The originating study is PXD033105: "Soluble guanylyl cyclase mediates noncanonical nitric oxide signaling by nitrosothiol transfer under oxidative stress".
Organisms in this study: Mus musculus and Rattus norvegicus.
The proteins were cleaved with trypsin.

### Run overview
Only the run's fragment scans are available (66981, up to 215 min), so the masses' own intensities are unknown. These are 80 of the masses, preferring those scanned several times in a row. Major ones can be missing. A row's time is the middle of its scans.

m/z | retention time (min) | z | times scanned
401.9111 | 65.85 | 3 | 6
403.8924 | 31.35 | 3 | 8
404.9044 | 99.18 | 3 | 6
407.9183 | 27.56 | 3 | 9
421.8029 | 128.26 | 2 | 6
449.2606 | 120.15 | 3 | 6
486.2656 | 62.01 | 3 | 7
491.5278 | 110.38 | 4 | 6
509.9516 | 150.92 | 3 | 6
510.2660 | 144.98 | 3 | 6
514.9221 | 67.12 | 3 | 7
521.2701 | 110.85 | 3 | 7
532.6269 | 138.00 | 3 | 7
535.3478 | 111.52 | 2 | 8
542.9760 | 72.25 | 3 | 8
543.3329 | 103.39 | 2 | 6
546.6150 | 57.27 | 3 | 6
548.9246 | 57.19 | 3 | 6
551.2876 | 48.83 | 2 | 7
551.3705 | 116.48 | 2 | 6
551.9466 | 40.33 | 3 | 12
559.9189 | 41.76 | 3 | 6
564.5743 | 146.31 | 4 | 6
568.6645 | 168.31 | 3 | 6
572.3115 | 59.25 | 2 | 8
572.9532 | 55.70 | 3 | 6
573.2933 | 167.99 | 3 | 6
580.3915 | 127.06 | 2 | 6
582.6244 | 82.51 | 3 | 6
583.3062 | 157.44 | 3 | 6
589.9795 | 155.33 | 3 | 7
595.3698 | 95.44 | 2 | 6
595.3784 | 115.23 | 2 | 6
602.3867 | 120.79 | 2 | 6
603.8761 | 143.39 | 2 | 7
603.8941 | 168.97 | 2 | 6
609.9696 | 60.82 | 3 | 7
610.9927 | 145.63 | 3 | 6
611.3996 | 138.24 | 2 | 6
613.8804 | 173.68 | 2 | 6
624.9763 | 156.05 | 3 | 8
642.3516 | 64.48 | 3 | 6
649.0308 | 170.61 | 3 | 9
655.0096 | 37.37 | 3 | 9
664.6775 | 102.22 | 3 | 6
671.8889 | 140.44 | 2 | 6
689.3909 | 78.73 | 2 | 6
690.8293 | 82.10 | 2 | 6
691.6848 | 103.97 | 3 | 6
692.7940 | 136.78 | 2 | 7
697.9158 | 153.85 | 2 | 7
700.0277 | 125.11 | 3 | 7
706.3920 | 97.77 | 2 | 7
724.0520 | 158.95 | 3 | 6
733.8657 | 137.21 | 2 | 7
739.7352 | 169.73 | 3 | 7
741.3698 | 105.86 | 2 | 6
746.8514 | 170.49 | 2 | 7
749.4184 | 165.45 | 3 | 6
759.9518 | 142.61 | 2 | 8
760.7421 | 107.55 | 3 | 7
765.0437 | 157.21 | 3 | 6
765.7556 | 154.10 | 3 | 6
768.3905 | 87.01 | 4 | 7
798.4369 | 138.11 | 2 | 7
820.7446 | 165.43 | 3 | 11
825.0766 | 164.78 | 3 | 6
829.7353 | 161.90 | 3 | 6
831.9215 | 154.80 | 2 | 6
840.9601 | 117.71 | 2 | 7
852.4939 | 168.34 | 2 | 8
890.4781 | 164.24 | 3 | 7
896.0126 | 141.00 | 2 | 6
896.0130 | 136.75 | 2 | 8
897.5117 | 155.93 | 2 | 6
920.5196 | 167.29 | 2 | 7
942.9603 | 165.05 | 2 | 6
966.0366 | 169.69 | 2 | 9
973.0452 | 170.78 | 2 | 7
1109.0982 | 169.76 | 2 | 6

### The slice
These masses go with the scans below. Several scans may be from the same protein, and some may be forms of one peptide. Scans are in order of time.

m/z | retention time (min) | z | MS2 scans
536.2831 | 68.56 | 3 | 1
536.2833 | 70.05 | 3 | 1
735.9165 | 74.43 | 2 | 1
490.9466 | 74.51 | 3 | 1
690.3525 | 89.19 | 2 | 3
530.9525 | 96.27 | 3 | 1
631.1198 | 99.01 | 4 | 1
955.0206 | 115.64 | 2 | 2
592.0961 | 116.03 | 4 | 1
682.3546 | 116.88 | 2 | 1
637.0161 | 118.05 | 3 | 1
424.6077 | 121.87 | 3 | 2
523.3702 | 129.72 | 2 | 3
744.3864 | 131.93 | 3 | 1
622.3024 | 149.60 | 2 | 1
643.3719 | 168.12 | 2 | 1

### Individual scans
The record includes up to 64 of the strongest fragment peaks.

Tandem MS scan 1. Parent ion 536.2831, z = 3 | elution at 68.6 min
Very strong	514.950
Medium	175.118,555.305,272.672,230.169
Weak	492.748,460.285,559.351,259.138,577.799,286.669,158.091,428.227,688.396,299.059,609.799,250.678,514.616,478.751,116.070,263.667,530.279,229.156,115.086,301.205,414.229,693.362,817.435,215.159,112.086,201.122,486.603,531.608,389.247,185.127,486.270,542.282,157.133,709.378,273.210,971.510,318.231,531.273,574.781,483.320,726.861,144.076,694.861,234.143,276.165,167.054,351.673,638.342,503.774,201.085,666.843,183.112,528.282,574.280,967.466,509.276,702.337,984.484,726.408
Peaks accounted for:
- y1, 175.118
- y2, 276.165
- y3, 389.247
- y4, 460.285
- y5, 559.351
- y6, 688.396
- y7, 817.435
- b1, 301.205
- b2++, 229.156
- b3++, 286.669
- b8++, 574.280
- b9++, 609.799
- y1-NH3, 158.091
- y2-NH3, 259.138
- y9-CH4SO, 971.510
- b3-NH3, 555.305
- b4-NH3, 702.337
- b4-NH3++, 351.673
- b5-CH4SO, 726.408
- b7-CH4SO, 984.484
- a1, 273.210
- precursor-CH4SO+++, 514.950
- precursor-H2O+++, 530.279
- immonium R-NH3, 112.086
- tag ion, 230.169
Best match: (tmt)-ARDM(ox)AEEVAITR (99%)
From: 2-oxoglutarate dehydrogenase complex component E1 (Ogdh, Q5XI78, Rattus norvegicus)

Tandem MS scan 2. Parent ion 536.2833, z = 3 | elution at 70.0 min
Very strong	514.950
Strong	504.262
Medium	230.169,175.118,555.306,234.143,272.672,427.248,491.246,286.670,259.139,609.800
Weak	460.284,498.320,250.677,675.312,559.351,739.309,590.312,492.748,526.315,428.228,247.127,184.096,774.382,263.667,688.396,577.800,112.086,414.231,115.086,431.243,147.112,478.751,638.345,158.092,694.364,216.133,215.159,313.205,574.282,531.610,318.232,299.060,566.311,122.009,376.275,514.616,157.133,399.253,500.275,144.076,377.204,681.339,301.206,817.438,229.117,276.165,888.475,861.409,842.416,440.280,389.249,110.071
Same precursor as scan 1. Shared peaks include that scan's b9++, y1, y2, y3, y4, y5, y6 and y7.
Peaks accounted for:
- y1, 175.118
- y2, 276.165
- y3, 389.249
- y4, 460.284
- y5, 559.351
- y6, 688.396
- y7, 817.438
- y8, 888.475
- b1, 301.206
- b3++, 286.670
- b8++, 574.282
- b9++, 609.800
- y1-NH3, 158.092
- y2-NH3, 259.139
- b2-NH3, 440.280
- b3-NH3, 555.306
- precursor-CH4SO+++, 514.950
- immonium R-NH3, 112.086
- tag ion, 230.169
Best match: (tmt)-ARDM(ox)AEEVAITR (99%)
From: 2-oxoglutarate dehydrogenase complex component E1 (Ogdh, Q5XI78, Rattus norvegicus)

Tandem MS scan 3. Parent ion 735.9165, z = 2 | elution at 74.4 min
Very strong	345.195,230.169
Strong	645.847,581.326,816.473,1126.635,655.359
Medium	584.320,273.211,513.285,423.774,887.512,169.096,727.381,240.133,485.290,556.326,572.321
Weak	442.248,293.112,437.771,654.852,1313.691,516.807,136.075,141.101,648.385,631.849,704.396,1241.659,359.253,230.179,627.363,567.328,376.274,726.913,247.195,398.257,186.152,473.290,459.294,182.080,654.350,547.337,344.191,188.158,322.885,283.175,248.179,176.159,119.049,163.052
Peaks accounted for:
- y1, 376.274
- y3, 547.337
- y4, 648.385
- y6, 816.473
- y7, 887.512
- y10, 1126.635
- b1, 345.195
- b2, 442.248
- b3, 513.285
- b4, 584.320
- b5, 655.359
- y2-NH3, 473.290
- a3, 485.290
- a4, 556.326
- a5, 627.363
- precursor-H2O++, 726.913
- int PA-CO, 141.101
- int PA, 169.096
- int PAA, 240.133
- tag ion, 230.169
Best match: (tmt)-DPAAAPATGNK(tmt) (99%)
From: 2-oxoglutarate dehydrogenase complex component E1 (Ogdh, Q5XI78, Rattus norvegicus)

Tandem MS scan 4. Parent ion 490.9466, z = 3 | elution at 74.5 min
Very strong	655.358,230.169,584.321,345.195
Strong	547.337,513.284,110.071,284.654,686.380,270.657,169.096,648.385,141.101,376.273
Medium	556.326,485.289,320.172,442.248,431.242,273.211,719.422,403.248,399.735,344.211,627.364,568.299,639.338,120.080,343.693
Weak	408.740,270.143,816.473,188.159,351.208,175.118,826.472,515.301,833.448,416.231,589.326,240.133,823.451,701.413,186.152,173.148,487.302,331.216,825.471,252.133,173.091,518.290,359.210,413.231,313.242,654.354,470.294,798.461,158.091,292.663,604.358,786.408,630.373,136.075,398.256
The same neutral mass as scan 3, at another charge and at about the same time. The peaks in common include that scan's b2, b3, b4, b5, y1, y3, y4 and y6.
Peaks accounted for:
- y1, 376.273
- y3, 547.337
- y4, 648.385
- y5, 719.422
- y6, 816.473
- y6++, 408.740
- y9++, 515.301
- b1, 345.195
- b2, 442.248
- b3, 513.284
- b4, 584.321
- b5, 655.358
- b7, 823.451
- y4-H2O, 630.373
- y5-H2O, 701.413
- y5-H2O++, 351.208
- y6-H2O, 798.461
- y6-H2O++, 399.735
- a3, 485.289
- a4, 556.326
- a5, 627.364
- int PA-CO, 141.101
- int PA, 169.096
- int AT, 173.091
- int PAA, 240.133
- int PAT-H2O, 252.133
- int PAT, 270.143
- tag ion, 230.169
Best match: (tmt)-DPAAAPATGNK(tmt) (99%)
From: 2-oxoglutarate dehydrogenase complex component E1 (Ogdh, Q5XI78, Rattus norvegicus)

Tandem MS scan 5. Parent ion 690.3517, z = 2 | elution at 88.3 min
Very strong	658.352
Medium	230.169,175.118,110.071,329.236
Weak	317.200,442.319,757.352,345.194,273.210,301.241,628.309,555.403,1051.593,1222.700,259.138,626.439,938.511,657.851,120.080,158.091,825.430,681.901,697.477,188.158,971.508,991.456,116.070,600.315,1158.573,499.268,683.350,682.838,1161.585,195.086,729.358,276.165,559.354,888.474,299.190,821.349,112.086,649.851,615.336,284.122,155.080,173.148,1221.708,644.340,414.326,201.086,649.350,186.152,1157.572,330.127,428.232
Against scan 1, this peptide measures about 227.14 Da lighter. The peaks in common include that scan's y1, y2 and y5.
Peaks accounted for:
- y1, 175.118
- y2, 276.165
- y5, 559.354
- y8, 888.474
- b1, 345.194
- b5, 821.349
- b7, 991.456
- y1-NH3, 158.091
- y2-NH3, 259.138
- y9-CH4SO, 971.508
- b2-CH4SO, 428.232
- b3-CH4SO, 499.268
- b4-CH4SO, 628.309
- b5-CH4SO, 757.352
- a1, 317.200
- precursor-CH4SO++, 658.352
- immonium R-NH3, 112.086
- tag ion, 230.169
Best match: (tmt)-DM(ox)AEEVAITR (90%)
From: 2-oxoglutarate dehydrogenase complex component E1 (Ogdh, Q5XI78, Rattus norvegicus)

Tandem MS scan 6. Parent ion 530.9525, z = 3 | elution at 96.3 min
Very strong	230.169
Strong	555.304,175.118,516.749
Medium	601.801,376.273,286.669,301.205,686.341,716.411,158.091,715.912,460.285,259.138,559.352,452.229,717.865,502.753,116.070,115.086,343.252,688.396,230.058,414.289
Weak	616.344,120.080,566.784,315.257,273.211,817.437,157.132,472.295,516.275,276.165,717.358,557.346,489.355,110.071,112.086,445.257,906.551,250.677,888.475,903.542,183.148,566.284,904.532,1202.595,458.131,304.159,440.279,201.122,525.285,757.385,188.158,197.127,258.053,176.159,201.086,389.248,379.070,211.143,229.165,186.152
Relative to scan 1, the neutral mass is about 15.99 Da lighter. Recurring here: that scan's b3++, y1, y2, y3, y4, y5, y6 and y7. Moved by the same mass, divided by the ion's charge: scan 1's b8++ to 566.284, b9++ to 601.801.
Peaks accounted for:
- y1, 175.118
- y2, 276.165
- y3, 389.248
- y4, 460.285
- y5, 559.352
- y6, 688.396
- y7, 817.437
- y8, 888.475
- b1, 301.205
- b3++, 286.669
- b6++, 452.229
- b7++, 516.749
- b8++, 566.284
- b9, 1202.595
- b9++, 601.801
- y1-NH3, 158.091
- y2-NH3, 259.138
- b2-NH3, 440.279
- b3-NH3, 555.304
- b4-NH3, 686.341
- b5-NH3, 757.385
- a1, 273.211
- int AE, 201.086
- immonium R-NH3, 112.086
- tag ion, 230.169
- b8++ iso1, 566.784
Best match: (tmt)-ARDMAEEVAITR (99%)
From: 2-oxoglutarate dehydrogenase complex component E1 (Ogdh, Q5XI78, Rattus norvegicus)

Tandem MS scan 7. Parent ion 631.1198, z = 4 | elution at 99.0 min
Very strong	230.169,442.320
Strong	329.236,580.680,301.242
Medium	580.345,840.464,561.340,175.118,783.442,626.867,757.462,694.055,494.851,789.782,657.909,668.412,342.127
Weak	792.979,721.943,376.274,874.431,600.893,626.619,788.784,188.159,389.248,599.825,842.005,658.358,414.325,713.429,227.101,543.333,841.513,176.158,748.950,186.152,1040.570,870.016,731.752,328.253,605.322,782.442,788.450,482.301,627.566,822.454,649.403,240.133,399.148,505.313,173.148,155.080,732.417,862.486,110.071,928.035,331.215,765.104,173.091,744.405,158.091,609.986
Peaks accounted for:
- y1, 175.118
- y4++, 494.851
- y6++, 600.893
- y7++, 657.909
- y8++, 721.943
- y9++, 757.462
- y9+++, 505.313
- y10++, 792.979
- y11++, 841.513
- y11+++, 561.340
- y12++, 870.016
- y12+++, 580.345
- y15++, 1040.570
- y15+++, 694.055
- y16+++, 731.752
- b1, 329.236
- b2, 442.320
- b4, 668.412
- b5, 783.442
- b6, 840.464
- y1-NH3, 158.091
- y7-NH3++, 649.403
- y8-NH3++, 713.429
- y9-NH3++, 748.950
- b6-H2O, 822.454
- a1, 301.242
- a2, 414.325
- precursor-H2O++++, 626.619
- precursor-NH3++++, 626.867
- int GP, 155.080
- int PE, 227.101
- int PAA, 240.133
- int PED, 342.127
- int PEDG, 399.148
- tag ion, 230.169
- y12+++ iso1, 580.680
Best match: (tmt)-VIPEDGPAAQNPDK(tmt)VK(tmt)R (99%)
From: 2-oxoglutarate dehydrogenase complex component E1 (Ogdh, Q5XI78, Rattus norvegicus)

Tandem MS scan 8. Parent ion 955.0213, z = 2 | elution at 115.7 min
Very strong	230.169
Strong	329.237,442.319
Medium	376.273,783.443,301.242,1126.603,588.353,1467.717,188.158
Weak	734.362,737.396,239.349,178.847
Compared with scan 7, this peptide measures about 612.42 Da lighter. The peaks in common include scan 7's b1, b2 and b5. Moved by the same mass, divided by the ion's charge: scan 7's y15++ to 734.362 (y12++ here).
Peaks accounted for:
- y1, 376.273
- y3, 588.353
- y9, 1126.603
- y12, 1467.717
- y12++, 734.362
- b1, 329.237
- b2, 442.319
- b5, 783.443
- a1, 301.242
- tag ion, 230.169
Best match: (tmt)-VIPEDGPAAQNPDK(tmt) (90%)
From: 2-oxoglutarate dehydrogenase complex component E1 (Ogdh, Q5XI78, Rattus norvegicus)

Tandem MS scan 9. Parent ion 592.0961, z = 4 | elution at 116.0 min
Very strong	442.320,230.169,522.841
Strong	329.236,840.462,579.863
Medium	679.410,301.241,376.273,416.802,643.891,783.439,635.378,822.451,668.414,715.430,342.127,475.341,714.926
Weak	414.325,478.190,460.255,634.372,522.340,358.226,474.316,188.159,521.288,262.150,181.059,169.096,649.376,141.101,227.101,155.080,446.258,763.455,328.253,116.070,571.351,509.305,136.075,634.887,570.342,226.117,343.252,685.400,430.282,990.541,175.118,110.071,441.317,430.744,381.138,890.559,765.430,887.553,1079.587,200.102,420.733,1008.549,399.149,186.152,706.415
Relative to scan 7, this peptide measures about 156.09 Da lighter. Shared peaks include scan 7's b1, b2, b4, b5 and b6. Moved by the same mass, divided by the ion's charge: that scan's y4++ to 416.802 (y3++ here), y6++ to 522.841 (y5++ here), y7++ to 579.863 (y6++ here), y8++ to 643.891 (y7++ here), y9++ to 679.410 (y8++ here).
Peaks accounted for:
- y1, 376.273
- y2, 475.341
- y3++, 416.802
- y4++, 474.316
- y5++, 522.841
- y6++, 579.863
- y7++, 643.891
- y8++, 679.410
- y9++, 714.926
- y10++, 763.455
- y10+++, 509.305
- b1, 329.236
- b2, 442.320
- b4, 668.414
- b5, 783.439
- b6, 840.462
- b8, 1008.549
- b9, 1079.587
- y6-NH3++, 571.351
- y7-H2O++, 634.887
- y7-NH3++, 635.378
- y9-NH3++, 706.415
- b5-H2O, 765.430
- b6-H2O, 822.451
- b8-H2O, 990.541
- a1, 301.241
- a2, 414.325
- int PA-CO, 141.101
- int GP, 155.080
- int PA, 169.096
- int AQ, 200.102
- int GPA, 226.117
- int PE, 227.101
- int PED, 342.127
- int PEDG, 399.149
- int PDK(tmt), 570.342
- tag ion, 230.169
- y9++ iso1, 715.430
Best match: (tmt)-VIPEDGPAAQNPDK(tmt)VK(tmt) (99%)
From: 2-oxoglutarate dehydrogenase complex component E1 (Ogdh, Q5XI78, Rattus norvegicus)

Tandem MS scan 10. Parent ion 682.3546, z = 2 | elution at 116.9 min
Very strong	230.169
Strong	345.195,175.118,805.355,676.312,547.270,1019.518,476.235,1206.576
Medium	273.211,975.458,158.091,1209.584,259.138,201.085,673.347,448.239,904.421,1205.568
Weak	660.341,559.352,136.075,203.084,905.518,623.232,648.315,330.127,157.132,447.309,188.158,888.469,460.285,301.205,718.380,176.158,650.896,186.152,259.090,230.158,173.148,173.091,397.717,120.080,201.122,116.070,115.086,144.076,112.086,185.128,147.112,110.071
Relative to scan 5, this peptide measures about 15.99 Da lighter. Recurring here: that scan's b1, y1, y5 and y8. Shifted by that mass: scan 5's b5 to 805.355, b7 to 975.458.
Peaks accounted for:
- y1, 175.118
- y4, 460.285
- y5, 559.352
- y8, 888.469
- y9, 1019.518
- b1, 345.195
- b2, 476.235
- b3, 547.270
- b4, 676.312
- b5, 805.355
- b6, 904.421
- b7, 975.458
- y1-NH3, 158.091
- y2-NH3, 259.138
- a2, 448.239
- a4, 648.315
- precursor-H2O++, 673.347
- int AI-CO, 157.132
- int AE-CO, 173.091
- int AI, 185.128
- int AE, 201.085
- int MA, 203.084
- int EE, 259.090
- int AEE, 330.127
- immonium R-NH3, 112.086
- tag ion, 230.169
Best match: (tmt)-DMAEEVAITR (99%)
From: 2-oxoglutarate dehydrogenase complex component E1 (Ogdh, Q5XI78, Rattus norvegicus)

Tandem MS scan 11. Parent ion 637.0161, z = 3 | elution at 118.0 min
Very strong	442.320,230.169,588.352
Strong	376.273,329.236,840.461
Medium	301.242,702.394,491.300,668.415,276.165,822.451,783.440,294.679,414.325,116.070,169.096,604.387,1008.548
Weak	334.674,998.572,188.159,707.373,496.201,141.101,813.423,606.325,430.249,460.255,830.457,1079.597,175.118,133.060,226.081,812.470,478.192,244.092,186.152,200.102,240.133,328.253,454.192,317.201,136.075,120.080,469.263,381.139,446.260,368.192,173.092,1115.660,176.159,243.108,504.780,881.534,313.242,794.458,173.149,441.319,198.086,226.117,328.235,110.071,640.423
Same neutral mass as scan 8, at another charge, but 2 min later. Recurring here: that scan's b1, b2, b5, y1 and y3.
Peaks accounted for:
- y1, 376.273
- y2, 491.300
- y3, 588.352
- y3++, 294.679
- y4, 702.394
- y5, 830.457
- b1, 329.236
- b2, 442.320
- b4, 668.415
- b5, 783.440
- b6, 840.461
- b8, 1008.548
- b9, 1079.597
- y5-NH3, 813.423
- b6-H2O, 822.451
- a1, 301.242
- a2, 414.325
- a4, 640.423
- a6, 812.470
- int PA-CO, 141.101
- int PA, 169.096
- int AQ, 200.102
- int GPA, 226.117
- int PAA, 240.133
- int QN, 243.108
- int PAAQ, 368.192
- int PEDGP, 496.201
- tag ion, 230.169
Best match: (tmt)-VIPEDGPAAQNPDK(tmt) (99%)
From: 2-oxoglutarate dehydrogenase complex component E1 (Ogdh, Q5XI78, Rattus norvegicus)

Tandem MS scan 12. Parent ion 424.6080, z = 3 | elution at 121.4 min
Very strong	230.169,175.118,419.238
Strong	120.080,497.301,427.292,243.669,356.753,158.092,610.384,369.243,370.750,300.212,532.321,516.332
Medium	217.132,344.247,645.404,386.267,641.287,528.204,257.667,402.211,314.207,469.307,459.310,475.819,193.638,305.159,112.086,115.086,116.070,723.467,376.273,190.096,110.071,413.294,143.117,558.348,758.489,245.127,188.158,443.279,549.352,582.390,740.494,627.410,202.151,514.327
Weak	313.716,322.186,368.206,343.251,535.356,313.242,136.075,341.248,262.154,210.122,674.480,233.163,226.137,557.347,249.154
Peaks accounted for:
- y1, 175.118
- y2, 322.186
- y3, 419.238
- y3++, 210.122
- y4, 532.321
- y5, 645.404
- y6, 758.489
- b1, 386.267
- b1++, 193.638
- b2, 514.327
- b2++, 257.667
- b3, 627.410
- b3++, 314.207
- b4, 740.494
- b4++, 370.750
- b5++, 427.292
- b6++, 475.819
- b7++, 549.352
- y1-NH3, 158.092
- y2-NH3, 305.159
- y3-NH3, 402.211
- b2-NH3, 497.301
- b2-NH3++, 249.154
- b3-NH3, 610.384
- b4-NH3, 723.467
- int PF-CO, 217.132
- int PF, 245.127
- immonium R-NH3, 112.086
- immonium F, 120.080
- tag ion, 230.169
Best match: (tmt)-RQILLPFR (99%)
From: 2-oxoglutarate dehydrogenase complex component E1 (Ogdh, Q5XI78, Rattus norvegicus)

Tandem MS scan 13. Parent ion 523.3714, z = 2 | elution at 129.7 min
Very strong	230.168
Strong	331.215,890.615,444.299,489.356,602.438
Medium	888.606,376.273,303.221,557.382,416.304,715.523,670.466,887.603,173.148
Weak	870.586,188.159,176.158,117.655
Peaks accounted for: none made
Best match: no peptide assigned

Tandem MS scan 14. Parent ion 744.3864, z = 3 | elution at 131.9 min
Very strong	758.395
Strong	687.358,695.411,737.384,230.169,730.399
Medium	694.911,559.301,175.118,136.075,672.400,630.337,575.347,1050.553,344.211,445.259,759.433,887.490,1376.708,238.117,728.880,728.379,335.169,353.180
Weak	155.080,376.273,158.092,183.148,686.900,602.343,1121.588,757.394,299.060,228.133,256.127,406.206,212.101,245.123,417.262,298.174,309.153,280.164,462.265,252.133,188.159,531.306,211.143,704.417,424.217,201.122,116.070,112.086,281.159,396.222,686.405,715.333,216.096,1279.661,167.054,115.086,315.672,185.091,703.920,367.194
Peaks accounted for:
- y1, 175.118
- y4, 462.265
- y5, 575.347
- y6, 672.400
- y7, 759.433
- y8, 887.490
- y9, 1050.553
- y10, 1121.588
- y12, 1279.661
- y13, 1376.708
- y14++, 737.384
- b1, 344.211
- b2, 445.259
- b3, 559.301
- b4, 630.337
- b5, 687.358
- b6, 758.395
- y1-NH3, 158.092
- y2-NH3, 245.123
- y14-H2O++, 728.379
- a2, 417.262
- a3, 531.306
- a4, 602.343
- a6, 730.399
- int PG, 155.080
- int PL-CO, 183.148
- int SP, 185.091
- int LS, 201.122
- int PL, 211.143
- int TN, 216.096
- int PGT-H2O, 238.117
- int PPG, 252.133
- int PGT, 256.127
- int SPL-H2O, 280.164
- int SPL, 298.174
- int PPGT, 353.180
- int PPGTA, 424.217
- immonium R-NH3, 112.086
- immonium Y, 136.075
- tag ion, 230.169
- y14-H2O++ iso1, 728.880
Best match: (tmt)-NTNAGAPPGTAYQSPLSLSR (99%)
From: 2-oxoglutarate dehydrogenase complex component E1 (Ogdh, Q5XI78, Rattus norvegicus)

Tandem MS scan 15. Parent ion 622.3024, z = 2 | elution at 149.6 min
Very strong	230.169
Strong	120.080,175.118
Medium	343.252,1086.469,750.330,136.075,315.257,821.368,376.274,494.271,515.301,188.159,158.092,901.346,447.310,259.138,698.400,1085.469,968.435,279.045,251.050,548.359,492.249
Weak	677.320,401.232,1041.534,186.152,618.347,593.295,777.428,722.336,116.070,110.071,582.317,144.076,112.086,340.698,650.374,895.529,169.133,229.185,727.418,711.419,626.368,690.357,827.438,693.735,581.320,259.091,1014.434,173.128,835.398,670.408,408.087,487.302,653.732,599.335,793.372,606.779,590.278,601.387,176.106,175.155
Peaks accounted for:
- y1, 175.118
- y4, 494.271
- y7, 901.346
- b1, 343.252
- b2, 492.249
- b4, 750.330
- b5, 821.368
- b6, 968.435
- y1-NH3, 158.092
- y2-NH3, 259.138
- a1, 315.257
- a3, 593.295
- a4, 722.336
- a5, 793.372
- int C(mmts)EE, 408.087
- immonium R-NH3, 112.086
- immonium F, 120.080
- tag ion, 230.169
Best match: (tmt)-IC(mmts)EEAFTR (99%)
From: 2-oxoglutarate dehydrogenase complex component E1 (Ogdh, Q5XI78, Rattus norvegicus)
Likely co-fragmented peptide: (tmt)-GNPTVEVDLYTAK(tmt)/3 at m/z 622.35, with y1 376.274, b2 401.232, y2 447.310, y3 548.359, b4 599.335, b5 698.400, y4 711.419, b6 827.438, b8 1041.534

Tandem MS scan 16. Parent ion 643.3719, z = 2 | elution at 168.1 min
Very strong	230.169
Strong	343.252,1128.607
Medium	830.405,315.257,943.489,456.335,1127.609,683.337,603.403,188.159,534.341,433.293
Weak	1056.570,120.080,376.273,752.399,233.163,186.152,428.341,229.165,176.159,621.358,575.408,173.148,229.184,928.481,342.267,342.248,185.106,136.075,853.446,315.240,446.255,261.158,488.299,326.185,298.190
Peaks accounted for:
- y1, 376.273
- y2, 433.293
- y3, 534.341
- y4, 683.337
- y5, 830.405
- y6, 943.489
- b1, 343.252
- b2, 456.335
- b3, 603.403
- b4, 752.399
- b5, 853.446
- a1, 315.257
- a2, 428.341
- a3, 575.408
- int LF-CO, 233.163
- int LF, 261.158
- immonium F, 120.080
- tag ion, 230.169
Best match: (tmt)-LLFC(mmts)TGK(tmt) (70%) / (tmt)-LIFC(mmts)TGK(tmt) (30%)
From: 2-oxoglutarate dehydrogenase complex component E1 (Ogdh, Q5XI78, Rattus norvegicus) (or a close relative)

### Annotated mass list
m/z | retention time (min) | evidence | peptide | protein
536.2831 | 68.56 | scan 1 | (tmt)-ARDM(ox)AEEVAITR | Ogdh
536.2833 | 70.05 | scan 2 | (tmt)-ARDM(ox)AEEVAITR | Ogdh
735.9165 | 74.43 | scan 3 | (tmt)-DPAAAPATGNK(tmt) | Ogdh
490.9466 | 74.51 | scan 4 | (tmt)-DPAAAPATGNK(tmt) | Ogdh
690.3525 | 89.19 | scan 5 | (tmt)-DM(ox)AEEVAITR | Ogdh
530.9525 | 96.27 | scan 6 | (tmt)-ARDMAEEVAITR | Ogdh
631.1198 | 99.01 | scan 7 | (tmt)-VIPEDGPAAQNPDK(tmt)VK(tmt)R | Ogdh
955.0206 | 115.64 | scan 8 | (tmt)-VIPEDGPAAQNPDK(tmt) | Ogdh
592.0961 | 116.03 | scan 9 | (tmt)-VIPEDGPAAQNPDK(tmt)VK(tmt) | Ogdh
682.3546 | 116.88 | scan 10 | (tmt)-DMAEEVAITR | Ogdh
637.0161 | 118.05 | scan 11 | (tmt)-VIPEDGPAAQNPDK(tmt) | Ogdh
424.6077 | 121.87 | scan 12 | (tmt)-RQILLPFR | Ogdh
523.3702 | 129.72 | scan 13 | not assigned | -
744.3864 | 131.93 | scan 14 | (tmt)-NTNAGAPPGTAYQSPLSLSR | Ogdh
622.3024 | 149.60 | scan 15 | (tmt)-IC(mmts)EEAFTR | Ogdh
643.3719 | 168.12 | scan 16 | (tmt)-LLFC(mmts)TGK(tmt) (I or L uncertain) | Ogdh (or a close relative)

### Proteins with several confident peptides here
- Scans 1, 2, 3, 4, 5, 6, 7, 8, 9, 10, 11, 12, 14, 15 and 16: 10 peptides of 2-oxoglutarate dehydrogenase complex component E1 (Ogdh, Q5XI78, Rattus norvegicus). These scans cover residues 82-101, 565-572, 844-851, 884-907, 918-929 and 989-999 of its 1023 residues. 1 of the peptides could also come from a close relative.